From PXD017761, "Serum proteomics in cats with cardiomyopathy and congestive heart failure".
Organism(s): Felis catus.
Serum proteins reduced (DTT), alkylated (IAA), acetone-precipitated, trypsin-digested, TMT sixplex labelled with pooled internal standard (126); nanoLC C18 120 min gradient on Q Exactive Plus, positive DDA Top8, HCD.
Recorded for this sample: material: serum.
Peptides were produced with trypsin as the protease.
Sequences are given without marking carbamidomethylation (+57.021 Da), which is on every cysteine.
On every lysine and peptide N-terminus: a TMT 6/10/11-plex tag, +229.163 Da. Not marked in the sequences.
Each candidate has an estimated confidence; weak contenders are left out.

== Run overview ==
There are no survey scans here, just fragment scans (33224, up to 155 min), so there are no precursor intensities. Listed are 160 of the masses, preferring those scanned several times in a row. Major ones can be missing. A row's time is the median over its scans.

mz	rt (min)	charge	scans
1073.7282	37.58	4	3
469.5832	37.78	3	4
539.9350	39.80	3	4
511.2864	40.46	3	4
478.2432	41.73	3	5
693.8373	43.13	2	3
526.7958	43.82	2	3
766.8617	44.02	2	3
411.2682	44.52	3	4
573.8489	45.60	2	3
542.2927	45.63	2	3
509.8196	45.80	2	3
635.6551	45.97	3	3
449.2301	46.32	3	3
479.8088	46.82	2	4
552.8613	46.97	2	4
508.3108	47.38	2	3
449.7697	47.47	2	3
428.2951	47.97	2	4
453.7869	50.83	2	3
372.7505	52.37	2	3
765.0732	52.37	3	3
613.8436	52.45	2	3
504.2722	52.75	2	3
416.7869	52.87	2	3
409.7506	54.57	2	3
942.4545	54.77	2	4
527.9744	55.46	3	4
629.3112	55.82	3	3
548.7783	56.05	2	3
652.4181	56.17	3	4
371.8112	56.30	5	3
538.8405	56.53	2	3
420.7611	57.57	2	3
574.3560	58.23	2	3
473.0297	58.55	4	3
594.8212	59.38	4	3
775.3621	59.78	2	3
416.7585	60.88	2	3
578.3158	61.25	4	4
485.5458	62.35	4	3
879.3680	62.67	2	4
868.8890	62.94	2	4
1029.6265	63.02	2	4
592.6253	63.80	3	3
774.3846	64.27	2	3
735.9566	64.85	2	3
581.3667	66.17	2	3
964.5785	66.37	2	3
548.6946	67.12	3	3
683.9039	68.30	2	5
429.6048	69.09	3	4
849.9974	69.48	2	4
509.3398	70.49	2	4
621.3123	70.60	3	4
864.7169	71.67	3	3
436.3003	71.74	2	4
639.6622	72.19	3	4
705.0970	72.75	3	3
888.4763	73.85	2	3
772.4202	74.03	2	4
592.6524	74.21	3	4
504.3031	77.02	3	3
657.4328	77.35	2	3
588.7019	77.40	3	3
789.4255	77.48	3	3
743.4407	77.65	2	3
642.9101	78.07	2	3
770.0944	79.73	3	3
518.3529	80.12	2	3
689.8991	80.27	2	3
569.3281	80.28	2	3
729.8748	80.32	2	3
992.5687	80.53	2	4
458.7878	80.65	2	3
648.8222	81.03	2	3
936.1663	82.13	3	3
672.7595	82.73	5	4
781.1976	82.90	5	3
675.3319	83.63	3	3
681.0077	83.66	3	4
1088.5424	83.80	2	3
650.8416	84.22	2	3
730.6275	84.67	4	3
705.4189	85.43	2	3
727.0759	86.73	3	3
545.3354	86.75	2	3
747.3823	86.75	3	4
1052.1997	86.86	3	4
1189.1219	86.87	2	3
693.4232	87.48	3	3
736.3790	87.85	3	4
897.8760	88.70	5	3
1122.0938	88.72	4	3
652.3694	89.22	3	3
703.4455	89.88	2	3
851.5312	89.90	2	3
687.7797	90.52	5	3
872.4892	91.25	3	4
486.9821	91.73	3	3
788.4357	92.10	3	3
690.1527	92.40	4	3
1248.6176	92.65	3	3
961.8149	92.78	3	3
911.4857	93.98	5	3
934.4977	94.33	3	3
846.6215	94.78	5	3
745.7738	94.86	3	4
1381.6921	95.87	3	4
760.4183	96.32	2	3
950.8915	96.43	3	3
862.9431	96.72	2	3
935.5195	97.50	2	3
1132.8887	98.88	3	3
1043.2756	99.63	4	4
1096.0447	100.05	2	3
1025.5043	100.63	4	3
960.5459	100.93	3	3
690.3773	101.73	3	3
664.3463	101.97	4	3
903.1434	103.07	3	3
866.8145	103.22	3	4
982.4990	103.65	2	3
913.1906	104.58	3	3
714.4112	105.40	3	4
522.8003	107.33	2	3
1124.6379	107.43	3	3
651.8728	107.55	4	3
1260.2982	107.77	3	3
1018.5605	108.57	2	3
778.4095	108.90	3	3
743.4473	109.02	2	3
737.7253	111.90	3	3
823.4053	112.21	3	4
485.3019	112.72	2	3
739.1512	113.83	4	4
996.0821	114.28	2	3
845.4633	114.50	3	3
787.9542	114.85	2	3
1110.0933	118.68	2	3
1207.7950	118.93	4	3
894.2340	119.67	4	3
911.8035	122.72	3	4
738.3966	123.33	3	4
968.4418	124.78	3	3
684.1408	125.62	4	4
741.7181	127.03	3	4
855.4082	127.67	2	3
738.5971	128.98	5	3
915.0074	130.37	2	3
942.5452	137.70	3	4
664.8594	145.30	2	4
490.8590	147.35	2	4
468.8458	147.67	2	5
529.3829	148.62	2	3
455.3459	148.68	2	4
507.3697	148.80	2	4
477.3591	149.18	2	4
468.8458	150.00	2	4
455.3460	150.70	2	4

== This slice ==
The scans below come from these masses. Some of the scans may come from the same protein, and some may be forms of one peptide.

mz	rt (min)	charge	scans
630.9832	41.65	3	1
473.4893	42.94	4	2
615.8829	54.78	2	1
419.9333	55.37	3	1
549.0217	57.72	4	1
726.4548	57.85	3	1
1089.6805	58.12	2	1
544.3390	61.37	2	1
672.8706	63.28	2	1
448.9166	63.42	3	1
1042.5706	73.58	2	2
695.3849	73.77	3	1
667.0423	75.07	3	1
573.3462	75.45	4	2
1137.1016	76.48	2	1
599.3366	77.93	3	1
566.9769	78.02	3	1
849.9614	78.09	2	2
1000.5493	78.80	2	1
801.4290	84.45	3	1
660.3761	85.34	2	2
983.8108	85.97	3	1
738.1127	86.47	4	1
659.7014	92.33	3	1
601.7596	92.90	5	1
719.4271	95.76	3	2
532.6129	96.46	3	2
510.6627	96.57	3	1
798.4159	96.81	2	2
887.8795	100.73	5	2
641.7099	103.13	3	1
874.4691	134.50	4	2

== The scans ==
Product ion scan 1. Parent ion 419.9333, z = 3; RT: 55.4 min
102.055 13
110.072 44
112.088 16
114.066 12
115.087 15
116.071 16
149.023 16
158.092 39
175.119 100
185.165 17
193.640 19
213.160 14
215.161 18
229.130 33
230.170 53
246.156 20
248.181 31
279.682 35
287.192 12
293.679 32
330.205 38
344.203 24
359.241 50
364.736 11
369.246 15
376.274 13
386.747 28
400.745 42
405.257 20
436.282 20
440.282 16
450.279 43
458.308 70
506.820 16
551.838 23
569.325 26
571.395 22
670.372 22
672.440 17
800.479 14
Match: not identified

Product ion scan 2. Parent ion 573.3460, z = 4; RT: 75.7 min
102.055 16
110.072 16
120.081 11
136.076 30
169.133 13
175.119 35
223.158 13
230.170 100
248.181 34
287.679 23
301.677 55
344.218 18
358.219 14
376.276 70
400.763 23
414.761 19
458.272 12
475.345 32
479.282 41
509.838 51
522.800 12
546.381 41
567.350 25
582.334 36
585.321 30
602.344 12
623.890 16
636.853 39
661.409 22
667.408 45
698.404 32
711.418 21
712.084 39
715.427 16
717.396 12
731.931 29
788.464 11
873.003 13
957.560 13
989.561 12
Match: RSELLESLDKDAVK (99%)
Assignments: imm E at 102.06, tag ion at 230.17, b3^2 at 301.68, b4^2 at 358.22, y1 at 376.28, b5^2 at 414.76, y2 at 475.35, b6^2 at 479.28, y5^2 at 509.84, b7^2 at 522.80, y3 at 546.38, y6^2 at 567.35, b11^3 at 582.33, b3-17 at 585.32, b3 at 602.34, y7^2 at 623.89, b9^2 at 636.85, y4 at 661.41, y8^2 at 667.41, b4-17 at 698.40, b4 at 715.43, y9^2 at 731.93, b11^2 at 873.00, b6 at 957.56

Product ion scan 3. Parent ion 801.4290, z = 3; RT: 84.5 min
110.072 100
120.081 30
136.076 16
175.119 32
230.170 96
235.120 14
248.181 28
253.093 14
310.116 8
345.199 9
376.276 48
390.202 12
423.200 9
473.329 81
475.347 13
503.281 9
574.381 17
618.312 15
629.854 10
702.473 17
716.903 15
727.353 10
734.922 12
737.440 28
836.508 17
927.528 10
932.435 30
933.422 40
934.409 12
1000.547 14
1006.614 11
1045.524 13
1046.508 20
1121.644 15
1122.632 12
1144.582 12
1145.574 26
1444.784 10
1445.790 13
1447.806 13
Match: CINAEDIVHN[+0.9840]GIVYTPK (90%); alternatively CIN[+0.9840]AEDIVHNGIVYTPK (5%)
Assignments for the first candidate: imm H at 110.07, imm Y at 136.08, tag ion at 230.17, HN[+0.9840] internal at 253.09, HN[+0.9840]G internal at 310.12, y1 at 376.28, b1 at 390.20, HN[+0.9840]GI internal at 423.20, y2 at 473.33, b2 at 503.28, y3 at 574.38, y9^2 at 629.85, b11^2 at 727.35, y4 at 737.44, y5 at 836.51, b6 at 932.44, y7 at 1006.61, b7 at 1045.52, y8 at 1121.64, b8 at 1144.58

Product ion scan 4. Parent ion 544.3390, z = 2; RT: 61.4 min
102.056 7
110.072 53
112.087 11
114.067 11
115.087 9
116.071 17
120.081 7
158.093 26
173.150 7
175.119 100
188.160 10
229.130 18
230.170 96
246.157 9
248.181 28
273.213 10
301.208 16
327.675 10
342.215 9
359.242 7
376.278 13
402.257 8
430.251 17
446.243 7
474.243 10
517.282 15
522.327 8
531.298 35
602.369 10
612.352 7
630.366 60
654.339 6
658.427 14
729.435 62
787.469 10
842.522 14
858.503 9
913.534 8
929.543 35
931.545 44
Match: AETVVIAR (99%)
Assignments: imm E at 102.06, imm R-17 at 112.09, y1-17 at 158.09, y1 at 175.12, y2-17 at 229.13, tag ion at 230.17, y2 at 246.16, a1 at 273.21, b1 at 301.21, y3-17 at 342.22, y3 at 359.24, a2 at 402.26, b2 at 430.25, b3 at 531.30, a4 at 602.37, b4-18 at 612.35, b4 at 630.37, y6 at 658.43, b5 at 729.44, y7 at 787.47, b6 at 842.52

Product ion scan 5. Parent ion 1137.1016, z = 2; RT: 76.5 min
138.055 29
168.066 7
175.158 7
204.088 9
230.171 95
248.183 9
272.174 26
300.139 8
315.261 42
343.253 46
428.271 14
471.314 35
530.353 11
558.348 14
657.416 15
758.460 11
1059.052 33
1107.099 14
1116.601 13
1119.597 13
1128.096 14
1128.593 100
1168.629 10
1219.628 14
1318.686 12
Match: IQSVTMSENVPAMVERPR (99%)
Assignments: tag ion at 230.17, y2 at 272.17, PAM internal at 300.14, a1 at 315.26, b1 at 343.25, y3 at 428.27, b2 at 471.31, a3 at 530.35, b3 at 558.35, b4 at 657.42, b5 at 758.46, precursor-18^2 at 1128.10, precursor-17^2 at 1128.59, y10 at 1168.63, b9 at 1219.63, b10 at 1318.69

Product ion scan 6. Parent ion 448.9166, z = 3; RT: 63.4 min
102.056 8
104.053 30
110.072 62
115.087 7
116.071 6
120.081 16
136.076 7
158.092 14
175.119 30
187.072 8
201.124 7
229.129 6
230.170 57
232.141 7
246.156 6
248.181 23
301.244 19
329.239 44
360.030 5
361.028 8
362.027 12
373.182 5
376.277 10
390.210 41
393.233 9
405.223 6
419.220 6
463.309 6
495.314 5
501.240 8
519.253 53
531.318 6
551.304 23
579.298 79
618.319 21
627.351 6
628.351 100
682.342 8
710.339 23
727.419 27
Match: VPSDVVEGSAR (99%)
Assignments: imm E at 102.06, y1-17 at 158.09, y1 at 175.12, EG internal at 187.07, y2-17 at 229.13, tag ion at 230.17, y2 at 246.16, a1 at 301.24, b1 at 329.24, y4-17 at 373.18, y4 at 390.21, b3-18 at 495.31, y5-18 at 501.24, y5 at 519.25, y6 at 618.32, b4 at 628.35, b5 at 727.42

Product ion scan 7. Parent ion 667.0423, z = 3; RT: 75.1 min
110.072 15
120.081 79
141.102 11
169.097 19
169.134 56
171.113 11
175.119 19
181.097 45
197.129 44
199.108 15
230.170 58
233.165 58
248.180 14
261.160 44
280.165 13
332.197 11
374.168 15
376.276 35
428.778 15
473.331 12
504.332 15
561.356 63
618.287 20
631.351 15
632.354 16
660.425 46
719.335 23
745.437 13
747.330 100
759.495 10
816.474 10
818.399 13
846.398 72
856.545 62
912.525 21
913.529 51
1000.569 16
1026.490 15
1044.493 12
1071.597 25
Match: CNNEVPTVPVVGQK (99%)
Assignments: tag ion at 230.17, y1 at 376.28, y6^2 at 428.78, y2 at 504.33, y3 at 561.36, b3 at 618.29, y4 at 660.43, a4 at 719.34, b4 at 747.33, y5 at 759.50, a5 at 818.40, b5 at 846.40, y6 at 856.55, b7-18 at 1026.49, b7 at 1044.49

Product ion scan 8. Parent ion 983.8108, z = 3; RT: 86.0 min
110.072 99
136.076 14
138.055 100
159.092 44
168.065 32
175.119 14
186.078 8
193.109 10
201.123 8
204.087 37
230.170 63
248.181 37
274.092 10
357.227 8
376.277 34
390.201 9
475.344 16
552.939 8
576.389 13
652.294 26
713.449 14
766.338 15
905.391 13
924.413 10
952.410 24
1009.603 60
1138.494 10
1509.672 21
Match: CFDNWWLEEYHMPAQHTVK (99%)
Assignments: imm H at 110.07, imm Y at 136.08, imm W at 159.09, TV internal at 201.12, tag ion at 230.17, y4^2 at 357.23, y1 at 376.28, b1 at 390.20, y2 at 475.34, y3 at 576.39, b3 at 652.29, y4 at 713.45, b4 at 766.34, b11^2 at 905.39, b5 at 952.41, y7 at 1009.60, b6 at 1138.49, b9 at 1509.67

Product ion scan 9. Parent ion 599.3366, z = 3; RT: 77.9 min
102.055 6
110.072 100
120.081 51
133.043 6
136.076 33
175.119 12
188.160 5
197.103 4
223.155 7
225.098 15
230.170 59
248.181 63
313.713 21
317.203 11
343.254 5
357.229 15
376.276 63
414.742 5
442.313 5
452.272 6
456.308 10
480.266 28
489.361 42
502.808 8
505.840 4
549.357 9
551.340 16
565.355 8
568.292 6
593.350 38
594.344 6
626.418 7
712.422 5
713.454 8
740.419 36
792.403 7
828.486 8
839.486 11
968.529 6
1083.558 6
Match: SYIFVEN[+0.9840]SHIK (99%)
Assignments: imm E at 102.06, imm H at 110.07, imm F at 120.08, imm Y at 136.08, SH-28 internal at 197.10, SH internal at 225.10, tag ion at 230.17, y3^2 at 313.71, b1 at 317.20, y4^2 at 357.23, y1 at 376.28, y5^2 at 414.74, a2 at 452.27, b2 at 480.27, y2 at 489.36, a3 at 565.36, b3 at 593.35, y3 at 626.42, a4 at 712.42, y4 at 713.45, b4 at 740.42, b5 at 839.49, b6 at 968.53, b7 at 1083.56

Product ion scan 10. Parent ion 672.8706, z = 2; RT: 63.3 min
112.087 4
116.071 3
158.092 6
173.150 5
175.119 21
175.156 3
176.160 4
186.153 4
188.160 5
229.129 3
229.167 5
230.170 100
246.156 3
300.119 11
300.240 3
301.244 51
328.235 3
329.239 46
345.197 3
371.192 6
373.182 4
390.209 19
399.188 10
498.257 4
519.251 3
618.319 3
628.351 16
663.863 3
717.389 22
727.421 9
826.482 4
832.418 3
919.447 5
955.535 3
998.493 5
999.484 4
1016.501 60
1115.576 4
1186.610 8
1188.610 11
Same neutral mass as scan 6, in a different charge state and at about the same time. The peaks in common include scan 6's b1, b4, b5, y1, y2, y4, y5 and y6.
Match: VPSDVVEGSAR (99%)
Assignments: imm R-17 at 112.09, y1-17 at 158.09, y1 at 175.12, y2-17 at 229.13, tag ion at 230.17, y2 at 246.16, PSD internal at 300.12, a1 at 301.24, b1 at 329.24, y4-17 at 373.18, y4 at 390.21, PSDV internal at 399.19, PSDVV internal at 498.26, y5 at 519.25, y6 at 618.32, b4 at 628.35, precursor-18^2 at 663.86, y7 at 717.39, b5 at 727.42, b6 at 826.48, y8 at 832.42, y9 at 919.45, b7 at 955.54, y10-18 at 998.49, y10 at 1016.50

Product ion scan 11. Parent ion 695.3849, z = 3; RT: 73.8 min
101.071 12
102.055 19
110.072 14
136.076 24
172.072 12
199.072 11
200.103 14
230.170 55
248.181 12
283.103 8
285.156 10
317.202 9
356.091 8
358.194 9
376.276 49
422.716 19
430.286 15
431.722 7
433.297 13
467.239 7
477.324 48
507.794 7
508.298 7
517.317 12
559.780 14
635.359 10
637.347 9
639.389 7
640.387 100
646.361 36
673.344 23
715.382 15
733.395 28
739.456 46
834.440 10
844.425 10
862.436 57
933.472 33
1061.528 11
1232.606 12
Match: SISESEAQGNLVYTK (99%)
Assignments: imm Q at 101.07, imm E at 102.06, imm Y at 136.08, GN internal at 172.07, AQ internal at 200.10, tag ion at 230.17, GNL internal at 285.16, b1 at 317.20, y1 at 376.28, b2 at 430.29, y2 at 477.32, b3 at 517.32, y3 at 640.39, b4 at 646.36, b5-18 at 715.38, b5 at 733.40, y4 at 739.46, a6 at 834.44, b6-18 at 844.43, b6 at 862.44, b7 at 933.47, b8 at 1061.53, b10 at 1232.61

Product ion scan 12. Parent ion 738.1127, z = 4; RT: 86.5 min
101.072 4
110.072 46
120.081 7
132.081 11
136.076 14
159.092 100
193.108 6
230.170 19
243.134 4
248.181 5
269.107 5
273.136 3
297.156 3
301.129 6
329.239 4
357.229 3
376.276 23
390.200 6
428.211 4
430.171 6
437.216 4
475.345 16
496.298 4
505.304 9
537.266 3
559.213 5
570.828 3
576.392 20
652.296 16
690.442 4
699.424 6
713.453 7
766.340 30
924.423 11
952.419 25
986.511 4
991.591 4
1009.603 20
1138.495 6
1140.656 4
The same neutral mass as scan 8, in a different charge state. Recurring here: scan 8's b5, b6, y1, y2, y3, y4, y4^2 and y7.
Match: CFDNWWLEEYHMPAQHTVK (99%)
Assignments: imm Q at 101.07, imm H at 110.07, imm F at 120.08, imm Y at 136.08, imm W at 159.09, tag ion at 230.17, LE internal at 243.13, HM internal at 269.11, NW-28 internal at 273.14, PAQ internal at 297.16, NW internal at 301.13, y4^2 at 357.23, y1 at 376.28, b1 at 390.20, EYH internal at 430.17, y2 at 475.35, y7-18^2 at 496.30, y7^2 at 505.30, b2 at 537.27, EEYH internal at 559.21, y8^2 at 570.83, y3 at 576.39, b3 at 652.30, y4 at 713.45, b4 at 766.34, a5 at 924.42, b5 at 952.42, y7-18 at 991.59, y7 at 1009.60, b6 at 1138.50

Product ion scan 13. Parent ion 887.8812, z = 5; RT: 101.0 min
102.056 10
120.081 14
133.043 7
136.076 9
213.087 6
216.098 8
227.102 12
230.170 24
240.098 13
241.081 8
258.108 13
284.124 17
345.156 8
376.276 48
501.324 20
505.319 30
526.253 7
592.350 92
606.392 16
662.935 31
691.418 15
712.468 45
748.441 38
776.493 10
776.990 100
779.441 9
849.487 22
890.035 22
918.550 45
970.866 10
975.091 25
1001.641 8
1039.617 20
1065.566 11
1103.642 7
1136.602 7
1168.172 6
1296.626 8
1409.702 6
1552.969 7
Match: DTVVKPLLVEPEGIEQEETFNTVLCASETGVSEK (90%)
Assignments: imm E at 102.06, imm F at 120.08, imm C(cam) at 133.04, NT internal at 216.10, EP internal at 227.10, tag ion at 230.17, EQ-18 internal at 240.10, EQ internal at 258.11, PEG internal at 284.12, y1 at 376.28, b5^2 at 501.32, y2 at 505.32, PEGIE internal at 526.25, y3 at 592.35, b7^2 at 606.39, b8^2 at 662.94, y4 at 691.42, b9^2 at 712.47, y5 at 748.44, b10^2 at 776.99, y6 at 849.49, b12^2 at 890.04, b13^2 at 918.55, b14^2 at 975.09, b5 at 1001.64, b15^2 at 1039.62, y8 at 1065.57, b16^2 at 1103.64, y9 at 1136.60, b17^2 at 1168.17, y10 at 1296.63, b10 at 1552.97

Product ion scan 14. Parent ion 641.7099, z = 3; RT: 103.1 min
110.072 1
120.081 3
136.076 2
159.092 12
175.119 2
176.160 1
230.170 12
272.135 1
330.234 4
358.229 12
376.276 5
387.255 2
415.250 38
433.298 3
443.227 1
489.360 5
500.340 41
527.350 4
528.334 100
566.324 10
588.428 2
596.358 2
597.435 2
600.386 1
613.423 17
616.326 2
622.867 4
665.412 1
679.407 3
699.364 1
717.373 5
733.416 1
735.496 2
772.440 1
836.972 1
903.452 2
Match: SQGNTWLTAFVLK (90%)
Assignments: imm F at 120.08, imm W at 159.09, tag ion at 230.17, y1 at 376.28, y2 at 489.36, y3 at 588.43, b4 at 616.33, b5-18 at 699.36, b5 at 717.37, y4 at 735.50, b6 at 903.45

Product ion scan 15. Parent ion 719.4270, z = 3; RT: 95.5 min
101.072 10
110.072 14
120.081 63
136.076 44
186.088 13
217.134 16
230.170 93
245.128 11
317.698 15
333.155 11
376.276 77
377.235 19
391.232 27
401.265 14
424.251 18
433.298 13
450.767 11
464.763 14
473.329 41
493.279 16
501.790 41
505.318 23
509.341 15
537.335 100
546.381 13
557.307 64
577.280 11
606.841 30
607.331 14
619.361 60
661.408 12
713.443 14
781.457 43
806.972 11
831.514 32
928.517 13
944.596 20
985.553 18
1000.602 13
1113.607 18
Match: HGLPFFGQVLLVNEK (99%)
Assignments: imm Q at 101.07, imm H at 110.07, imm F at 120.08, GQ internal at 186.09, PF-28 internal at 217.13, tag ion at 230.17, PF internal at 245.13, b4^2 at 317.70, FGQ internal at 333.16, y1 at 376.28, b5^2 at 391.23, b2 at 424.25, b6^2 at 464.76, b7^2 at 493.28, y2 at 505.32, a3 at 509.34, b3 at 537.34, b8^2 at 557.31, PFFGQ internal at 577.28, b9^2 at 606.84, y3 at 619.36, b5 at 781.46, y5 at 831.51, b6 at 928.52, y6 at 944.60, b7 at 985.55, b8 at 1113.61

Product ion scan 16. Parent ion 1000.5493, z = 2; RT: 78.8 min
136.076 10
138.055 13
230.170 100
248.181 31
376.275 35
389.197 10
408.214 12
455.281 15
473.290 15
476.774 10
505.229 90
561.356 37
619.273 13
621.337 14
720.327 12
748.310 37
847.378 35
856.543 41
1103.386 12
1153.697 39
Compared with scan 7, the neutral mass is about 0.98 Da heavier. Shared peaks include that scan's y1, y3 and y6. Shifted by that mass: scan 7's b3 to 619.27, b4 to 748.31, b5 to 847.38.
Match: CN[+0.9840]NEVPTVPVVGQK (95%)
Assignments: tag ion at 230.17, y1 at 376.28, b2 at 505.23, y3 at 561.36, b3 at 619.27, b4 at 748.31, b5 at 847.38, y6 at 856.54, y9 at 1153.70

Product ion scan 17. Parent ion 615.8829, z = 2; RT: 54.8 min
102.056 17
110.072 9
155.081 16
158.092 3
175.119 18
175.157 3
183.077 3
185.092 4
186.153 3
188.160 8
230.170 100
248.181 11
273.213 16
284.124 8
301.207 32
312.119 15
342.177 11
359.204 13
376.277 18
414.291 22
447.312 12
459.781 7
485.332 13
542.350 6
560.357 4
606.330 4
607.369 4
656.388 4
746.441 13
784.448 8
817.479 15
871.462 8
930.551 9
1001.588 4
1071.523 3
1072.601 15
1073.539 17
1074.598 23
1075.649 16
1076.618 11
Match: ALAGNQAK (99%)
Assignments: tag ion at 230.17, a1 at 273.21, b1 at 301.21, y1 at 376.28, b2 at 414.29, y2 at 447.31, b3 at 485.33, b4 at 542.35, precursor-17^2 at 607.37, b5 at 656.39, y5 at 746.44, b6 at 784.45, y6 at 817.48, y7 at 930.55

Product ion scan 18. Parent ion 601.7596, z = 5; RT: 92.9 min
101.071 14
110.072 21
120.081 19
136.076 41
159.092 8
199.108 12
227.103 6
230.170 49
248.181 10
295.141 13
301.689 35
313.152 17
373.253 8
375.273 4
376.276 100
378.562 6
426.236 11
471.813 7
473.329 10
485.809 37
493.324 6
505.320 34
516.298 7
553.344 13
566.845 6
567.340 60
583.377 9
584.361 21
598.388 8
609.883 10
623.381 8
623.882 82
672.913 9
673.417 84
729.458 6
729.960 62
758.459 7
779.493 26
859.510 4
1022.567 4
Match: ASKPQYLVLVPSQLYTGVPEK (99%)
Assignments: imm Q at 101.07, imm Y at 136.08, PE-28 internal at 199.11, PE internal at 227.10, tag ion at 230.17, PSQ-18 internal at 295.14, y3^2 at 301.69, PSQ internal at 313.15, b3^2 at 373.25, y1 at 376.28, PSQL internal at 426.24, b5^2 at 485.81, y2 at 505.32, b6^2 at 567.34, KPQ internal at 583.38, y3-18 at 584.36, b7^2 at 623.88, b8^2 at 673.42, b9^2 at 729.96, y5 at 758.46, b10^2 at 779.49, y6 at 859.51, y7 at 1022.57

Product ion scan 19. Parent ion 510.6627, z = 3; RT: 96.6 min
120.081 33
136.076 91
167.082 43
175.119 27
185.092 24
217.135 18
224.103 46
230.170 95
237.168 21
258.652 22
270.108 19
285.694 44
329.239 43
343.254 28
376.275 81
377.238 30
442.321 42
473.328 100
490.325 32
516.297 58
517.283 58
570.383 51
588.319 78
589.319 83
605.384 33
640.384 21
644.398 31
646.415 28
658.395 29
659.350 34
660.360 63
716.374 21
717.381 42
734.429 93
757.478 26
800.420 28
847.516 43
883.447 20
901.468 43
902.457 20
Match: LVYELLPPK (99%)
Assignments: imm Y at 136.08, tag ion at 230.17, y2^2 at 237.17, y3^2 at 285.69, b1 at 343.25, y1 at 376.28, b2 at 442.32, y2 at 473.33, y3 at 570.38, b3 at 605.38, b4 at 734.43, b5 at 847.52

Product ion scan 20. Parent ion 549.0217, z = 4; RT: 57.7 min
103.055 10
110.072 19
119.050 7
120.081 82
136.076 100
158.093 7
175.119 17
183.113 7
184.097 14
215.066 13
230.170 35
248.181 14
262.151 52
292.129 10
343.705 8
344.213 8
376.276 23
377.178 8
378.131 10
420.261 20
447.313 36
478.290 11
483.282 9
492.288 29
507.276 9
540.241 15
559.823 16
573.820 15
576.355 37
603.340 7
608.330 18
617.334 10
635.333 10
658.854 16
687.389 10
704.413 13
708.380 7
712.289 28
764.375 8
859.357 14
Match: HKDGSYSTFGDYDSR (99%)
Assignments: imm H at 110.07, imm F at 120.08, imm Y at 136.08, y1-17 at 158.09, y1 at 175.12, tag ion at 230.17, y2 at 262.15, y3 at 377.18, b3^2 at 420.26, b5-18^2 at 483.28, b5^2 at 492.29, y4 at 540.24, b6^2 at 573.82, b7-18^2 at 608.33, b7^2 at 617.33, b8-18^2 at 658.85, y6 at 712.29, y7 at 859.36

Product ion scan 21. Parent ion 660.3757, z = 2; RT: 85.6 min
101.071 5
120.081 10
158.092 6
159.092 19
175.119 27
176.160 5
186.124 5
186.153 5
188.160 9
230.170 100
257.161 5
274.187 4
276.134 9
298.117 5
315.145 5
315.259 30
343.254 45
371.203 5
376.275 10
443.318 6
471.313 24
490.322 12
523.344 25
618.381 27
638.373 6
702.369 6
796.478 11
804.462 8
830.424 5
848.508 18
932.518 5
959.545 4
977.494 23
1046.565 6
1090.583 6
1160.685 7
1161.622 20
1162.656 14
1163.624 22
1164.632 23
Match: IFQWQNVR (99%)
Assignments: imm Q at 101.07, imm F at 120.08, y1-17 at 158.09, imm W at 159.09, y1 at 175.12, tag ion at 230.17, y2-17 at 257.16, y2 at 274.19, FQ internal at 276.13, QW internal at 315.15, a1 at 315.26, b1 at 343.25, y3-17 at 371.20, b2 at 490.32, b3 at 618.38, y5 at 702.37, b4 at 804.46, y6 at 830.42, b5 at 932.52, y7 at 977.49, b6 at 1046.57

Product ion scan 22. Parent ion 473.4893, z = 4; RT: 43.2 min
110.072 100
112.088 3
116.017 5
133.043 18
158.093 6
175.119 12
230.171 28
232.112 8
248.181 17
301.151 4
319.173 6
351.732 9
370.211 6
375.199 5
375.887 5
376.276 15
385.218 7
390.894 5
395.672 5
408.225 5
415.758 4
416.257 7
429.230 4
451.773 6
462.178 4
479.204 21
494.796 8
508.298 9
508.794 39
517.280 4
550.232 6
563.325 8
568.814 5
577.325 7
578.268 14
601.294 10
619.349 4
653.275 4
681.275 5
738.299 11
Match: KN[+0.9840]EANHCVCGSR (95%)
Assignments: imm H at 110.07, imm R-17 at 112.09, imm C(cam) at 133.04, y1-17 at 158.09, y1 at 175.12, tag ion at 230.17, y3 at 319.17, b2^2 at 351.73, b6^3 at 385.22, b3^2 at 416.26, b4^2 at 451.77, y4-17 at 462.18, y4 at 479.20, b5^2 at 508.79, b6-17^2 at 568.81, b6^2 at 577.33, y5 at 578.27, y6 at 738.30

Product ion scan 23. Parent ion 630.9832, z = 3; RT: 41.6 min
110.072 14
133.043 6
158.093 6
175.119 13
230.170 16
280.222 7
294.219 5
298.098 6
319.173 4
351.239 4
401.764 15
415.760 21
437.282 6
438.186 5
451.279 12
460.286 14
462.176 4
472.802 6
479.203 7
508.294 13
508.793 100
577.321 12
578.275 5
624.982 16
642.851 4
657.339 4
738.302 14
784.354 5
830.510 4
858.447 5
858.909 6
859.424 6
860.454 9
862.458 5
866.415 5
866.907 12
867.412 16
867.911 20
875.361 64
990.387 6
The same neutral mass as scan 22, at another charge, but 2 min earlier. A modification may sit on another residue here, which would move the fragments between the two sites. Shared peaks include that scan's b5^2, b6^2, y1, y3, y4, y5 and y6.
Match: KNEAN[+0.9840]HCVCGSR (99%)
Assignments: imm H at 110.07, imm C(cam) at 133.04, y1-17 at 158.09, y1 at 175.12, tag ion at 230.17, b1^2 at 294.22, HC internal at 298.10, y3 at 319.17, b2^2 at 351.24, b3^2 at 415.76, y7^2 at 438.19, b4^2 at 451.28, y4-17 at 462.18, y4 at 479.20, b5^2 at 508.79, b6^2 at 577.32, y5 at 578.28, precursor-18^3 at 624.98, b7^2 at 657.34, y6 at 738.30, b3 at 830.51, b11^2 at 858.91, y7 at 875.36, y8 at 990.39

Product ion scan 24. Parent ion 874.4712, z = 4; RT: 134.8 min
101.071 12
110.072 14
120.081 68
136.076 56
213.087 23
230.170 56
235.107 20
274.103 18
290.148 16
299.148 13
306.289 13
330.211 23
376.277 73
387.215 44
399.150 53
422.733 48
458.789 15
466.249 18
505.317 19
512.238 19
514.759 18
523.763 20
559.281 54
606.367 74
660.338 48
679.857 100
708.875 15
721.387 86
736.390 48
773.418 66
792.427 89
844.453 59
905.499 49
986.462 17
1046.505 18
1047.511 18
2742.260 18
Match: VESDIASDAQLLLYAFLPDGEIIADTEK (90%)
Assignments: imm Q at 101.07, imm F at 120.08, imm Y at 136.08, PD internal at 213.09, tag ion at 230.17, YA internal at 235.11, ASD internal at 274.10, y1 at 376.28, PDGE internal at 399.15, y2 at 505.32, y3 at 606.37, b4 at 660.34, y11^2 at 708.88, y4 at 721.39, b5 at 773.42, y5 at 792.43, b6 at 844.45, y6 at 905.50, b8 at 1046.51, b8+i at 1047.51

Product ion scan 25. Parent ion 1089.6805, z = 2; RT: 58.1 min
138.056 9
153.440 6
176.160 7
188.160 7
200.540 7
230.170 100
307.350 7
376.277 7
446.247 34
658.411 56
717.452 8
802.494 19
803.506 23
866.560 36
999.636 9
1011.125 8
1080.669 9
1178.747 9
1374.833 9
Match: TDKPVYKPGQK isolated at M+1 (99%)
Assignments: tag ion at 230.17, y1 at 376.28, b2 at 446.25, y4 at 658.41, KPVY internal at 717.45, b3 at 803.51, y9^2 at 866.56, b5 at 999.64, precursor-17^2 at 1080.67

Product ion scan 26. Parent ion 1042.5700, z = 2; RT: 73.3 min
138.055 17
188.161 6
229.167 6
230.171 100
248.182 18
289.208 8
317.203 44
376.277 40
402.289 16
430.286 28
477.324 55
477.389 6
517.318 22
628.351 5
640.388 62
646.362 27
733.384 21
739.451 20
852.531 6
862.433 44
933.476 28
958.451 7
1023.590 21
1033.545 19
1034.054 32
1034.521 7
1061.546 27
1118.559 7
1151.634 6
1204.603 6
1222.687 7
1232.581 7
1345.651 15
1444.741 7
Same neutral mass as scan 11, at another charge and at about the same time. Recurring here: that scan's b6, b7, b8, b10, y1, y2, y3 and y4.
Match: SISESEAQGNLVYTK (99%)
Assignments: tag ion at 230.17, a1 at 289.21, b1 at 317.20, y1 at 376.28, a2 at 402.29, b2 at 430.29, y2 at 477.32, b3 at 517.32, b4-18 at 628.35, y3 at 640.39, b4 at 646.36, b5 at 733.38, y4 at 739.45, y5 at 852.53, b6 at 862.43, b7 at 933.48, y7 at 1023.59, precursor-18^2 at 1033.55, precursor-17^2 at 1034.05, b8 at 1061.55, b9 at 1118.56, a10 at 1204.60, y9 at 1222.69, b10 at 1232.58, b12 at 1444.74

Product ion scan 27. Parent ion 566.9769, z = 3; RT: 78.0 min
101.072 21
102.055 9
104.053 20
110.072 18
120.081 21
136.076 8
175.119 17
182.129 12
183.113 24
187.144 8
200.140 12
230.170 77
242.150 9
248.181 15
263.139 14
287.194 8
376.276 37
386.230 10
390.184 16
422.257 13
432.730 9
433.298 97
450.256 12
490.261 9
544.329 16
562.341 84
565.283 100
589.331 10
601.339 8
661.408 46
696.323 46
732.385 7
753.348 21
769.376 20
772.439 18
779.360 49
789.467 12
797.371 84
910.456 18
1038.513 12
Match: GYDMTIQVEGK (99%)
Assignments: imm Q at 101.07, imm E at 102.06, imm M at 104.05, imm Y at 136.08, tag ion at 230.17, IQ internal at 242.15, b1 at 287.19, y1 at 376.28, y5-18^2 at 386.23, a2 at 422.26, y2 at 433.30, b2 at 450.26, y3-18 at 544.33, y3 at 562.34, b3 at 565.28, y4 at 661.41, b4 at 696.32, a5 at 769.38, y5-17 at 772.44, b5-18 at 779.36, y5 at 789.47, b5 at 797.37, b6 at 910.46, b7 at 1038.51

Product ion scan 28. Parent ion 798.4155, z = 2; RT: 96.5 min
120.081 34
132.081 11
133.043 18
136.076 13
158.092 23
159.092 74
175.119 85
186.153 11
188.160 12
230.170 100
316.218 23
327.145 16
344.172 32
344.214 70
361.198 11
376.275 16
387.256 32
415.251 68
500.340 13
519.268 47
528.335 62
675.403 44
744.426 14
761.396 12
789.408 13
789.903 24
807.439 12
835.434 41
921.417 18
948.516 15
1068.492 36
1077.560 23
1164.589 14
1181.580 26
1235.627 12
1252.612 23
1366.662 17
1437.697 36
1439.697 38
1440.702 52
Match: NALFCLESAWR (99%)
Assignments: imm F at 120.08, imm C(cam) at 133.04, y1-17 at 158.09, imm W at 159.09, y1 at 175.12, tag ion at 230.17, a1 at 316.22, y2-17 at 344.17, b1 at 344.21, y2 at 361.20, a2 at 387.26, b2 at 415.25, a3 at 500.34, y4 at 519.27, b3 at 528.34, b4 at 675.40, y6 at 761.40, precursor-18^2 at 789.41, precursor-17^2 at 789.90, a5 at 807.44, b5 at 835.43, y7 at 921.42, b6 at 948.52, y8 at 1068.49, b7 at 1077.56, b8 at 1164.59, y9 at 1181.58, b9 at 1235.63, y10 at 1252.61

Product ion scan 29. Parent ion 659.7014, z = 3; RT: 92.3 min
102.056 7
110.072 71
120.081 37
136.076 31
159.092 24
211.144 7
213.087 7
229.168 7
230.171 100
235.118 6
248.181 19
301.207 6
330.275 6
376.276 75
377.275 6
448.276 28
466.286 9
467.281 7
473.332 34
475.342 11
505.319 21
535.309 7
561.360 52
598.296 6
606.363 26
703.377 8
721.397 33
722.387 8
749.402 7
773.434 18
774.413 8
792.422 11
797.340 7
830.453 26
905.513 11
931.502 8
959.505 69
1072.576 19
Compared with scan 24, the neutral mass is about 1517.77 Da lighter. The peaks in common include scan 24's y1, y2, y3, y4, y5 and y6.
Match: AFLPDGEIIADTEK (99%)
Assignments: imm E at 102.06, imm F at 120.08, LP internal at 211.14, PD internal at 213.09, tag ion at 230.17, b1 at 301.21, y1 at 376.28, b2 at 448.28, y2 at 505.32, b3 at 561.36, y3 at 606.36, y4-18 at 703.38, y4 at 721.40, b5 at 773.43, y5-18 at 774.41, y5 at 792.42, b6 at 830.45, y6 at 905.51, a7 at 931.50, b7 at 959.51, b8 at 1072.58

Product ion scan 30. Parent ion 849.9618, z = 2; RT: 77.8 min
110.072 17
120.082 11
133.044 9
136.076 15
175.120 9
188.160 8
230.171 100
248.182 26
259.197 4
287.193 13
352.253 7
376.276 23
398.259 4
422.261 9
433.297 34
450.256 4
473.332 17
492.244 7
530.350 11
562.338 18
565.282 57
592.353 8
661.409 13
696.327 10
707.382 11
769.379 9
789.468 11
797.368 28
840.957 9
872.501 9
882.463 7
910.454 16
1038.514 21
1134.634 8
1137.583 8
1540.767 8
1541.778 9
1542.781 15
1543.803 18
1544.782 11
Same neutral mass as scan 27, at another charge and at about the same time. The peaks in common include scan 27's b5, b6, b7, y1, y2, y3, y4 and y5.
Match: GYDMTIQVEGK (99%)
Assignments: imm Y at 136.08, tag ion at 230.17, a1 at 259.20, b1 at 287.19, y1 at 376.28, a2 at 422.26, y2 at 433.30, b2 at 450.26, y3 at 562.34, b3 at 565.28, y4 at 661.41, b4 at 696.33, a5 at 769.38, y5 at 789.47, b5 at 797.37, precursor-18^2 at 840.96, a6 at 882.46, b6 at 910.45, b7 at 1038.51, y8 at 1134.63, b8 at 1137.58

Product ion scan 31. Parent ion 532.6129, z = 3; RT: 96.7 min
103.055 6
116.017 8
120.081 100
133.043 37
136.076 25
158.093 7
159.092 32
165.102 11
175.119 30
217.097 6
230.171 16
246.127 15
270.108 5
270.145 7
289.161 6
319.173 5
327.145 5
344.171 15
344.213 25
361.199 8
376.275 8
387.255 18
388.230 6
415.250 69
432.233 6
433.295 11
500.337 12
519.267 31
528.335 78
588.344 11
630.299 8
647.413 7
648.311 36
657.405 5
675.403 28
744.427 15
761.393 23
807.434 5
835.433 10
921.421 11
The same neutral mass as scan 28, in a different charge state and at about the same time. Recurring here: scan 28's b3, b4, b5, y1, y2, y4, y6 and y7.
Match: NALFCLESAWR (99%)
Assignments: imm F at 120.08, imm C(cam) at 133.04, y1-17 at 158.09, imm W at 159.09, y1 at 175.12, tag ion at 230.17, y2-17 at 344.17, b1 at 344.21, y2 at 361.20, a2 at 387.26, b2 at 415.25, y3 at 432.23, a3 at 500.34, y4 at 519.27, b3 at 528.34, y5-18 at 630.30, y5 at 648.31, b4 at 675.40, y6 at 761.39, a5 at 807.43, b5 at 835.43, y7 at 921.42

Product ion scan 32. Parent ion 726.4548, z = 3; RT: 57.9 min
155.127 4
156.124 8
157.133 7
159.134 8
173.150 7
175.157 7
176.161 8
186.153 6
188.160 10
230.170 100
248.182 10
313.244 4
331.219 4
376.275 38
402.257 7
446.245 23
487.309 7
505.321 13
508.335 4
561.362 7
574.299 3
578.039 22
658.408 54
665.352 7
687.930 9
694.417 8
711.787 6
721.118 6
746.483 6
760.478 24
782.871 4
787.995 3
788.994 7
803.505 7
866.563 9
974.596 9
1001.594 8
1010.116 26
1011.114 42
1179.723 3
Match: TDKPVYKPGQK (99%)
Assignments: tag ion at 230.17, b1 at 331.22, y1 at 376.28, b3^2 at 402.26, b2 at 446.25, y2-17 at 487.31, y5^2 at 508.34, y3 at 561.36, y9^3 at 578.04, y4 at 658.41, y8^2 at 687.93, b7^2 at 760.48, b3 at 803.51, y9^2 at 866.56

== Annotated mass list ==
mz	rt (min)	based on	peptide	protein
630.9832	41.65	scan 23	KNEAN[+0.9840]HCVCGSR	PZP
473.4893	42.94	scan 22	KN[+0.9840]EANHCVCGSR	PZP
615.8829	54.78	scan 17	ALAGNQAK	PZP
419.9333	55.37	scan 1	unknown	-
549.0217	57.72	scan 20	HKDGSYSTFGDYDSR	PZP
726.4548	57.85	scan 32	TDKPVYKPGQK	PZP
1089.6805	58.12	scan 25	TDKPVYKPGQK isolated at M+1	PZP
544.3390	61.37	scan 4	AETVVIAR	PZP
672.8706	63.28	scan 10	VPSDVVEGSAR	PZP
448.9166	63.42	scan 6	VPSDVVEGSAR	PZP
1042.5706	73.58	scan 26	SISESEAQGNLVYTK	PZP
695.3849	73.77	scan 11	SISESEAQGNLVYTK	PZP
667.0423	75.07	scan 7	CNNEVPTVPVVGQK	PZP
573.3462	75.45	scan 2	RSELLESLDKDAVK	PZP
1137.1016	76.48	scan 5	IQSVTMSENVPAMVERPR	PZP
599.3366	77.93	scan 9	SYIFVEN[+0.9840]SHIK	PZP
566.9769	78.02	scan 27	GYDMTIQVEGK	PZP
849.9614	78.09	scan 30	GYDMTIQVEGK	PZP
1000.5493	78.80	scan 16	CN[+0.9840]NEVPTVPVVGQK	PZP
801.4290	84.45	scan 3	CINAEDIVHN[+0.9840]GIVYTPK (site uncertain)	PZP
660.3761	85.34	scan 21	IFQWQNVR	PZP
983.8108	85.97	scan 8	CFDNWWLEEYHMPAQHTVK	PZP
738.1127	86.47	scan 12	CFDNWWLEEYHMPAQHTVK	PZP
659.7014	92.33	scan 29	AFLPDGEIIADTEK	PZP
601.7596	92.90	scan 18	ASKPQYLVLVPSQLYTGVPEK	PZP
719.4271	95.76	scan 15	HGLPFFGQVLLVNEK	PZP
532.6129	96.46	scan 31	NALFCLESAWR	PZP
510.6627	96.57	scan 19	LVYELLPPK	PZP
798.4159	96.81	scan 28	NALFCLESAWR	PZP
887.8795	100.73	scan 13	DTVVKPLLVEPEGIEQEETFNTVLCASETGVSEK	PZP
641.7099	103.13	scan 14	SQGNTWLTAFVLK	PZP
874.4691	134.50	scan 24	VESDIASDAQLLLYAFLPDGEIIADTEK	PZP

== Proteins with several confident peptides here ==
- Scans 2, 3, 4, 5, 6, 7, 8, 9, 10, 11, 12, 13, 14, 15, 16, 17, 18, 19, 20, 21, 22, 23, 24, 25, 26, 27, 28, 29, 30, 31 and 32: 23 peptides of Pregnancy zone protein-like (PZP, A0ABI7YCX2). These scans cover residues 25-45, 122-140, 172-179, 313-323, 359-373, 429-447, 528-555, 615-623, 641-657, 717-734, 848-859, 890-937, 942-952, 1027-1054, 1061-1071, 1130-1155 and 1163-1184 of its 1485 residues.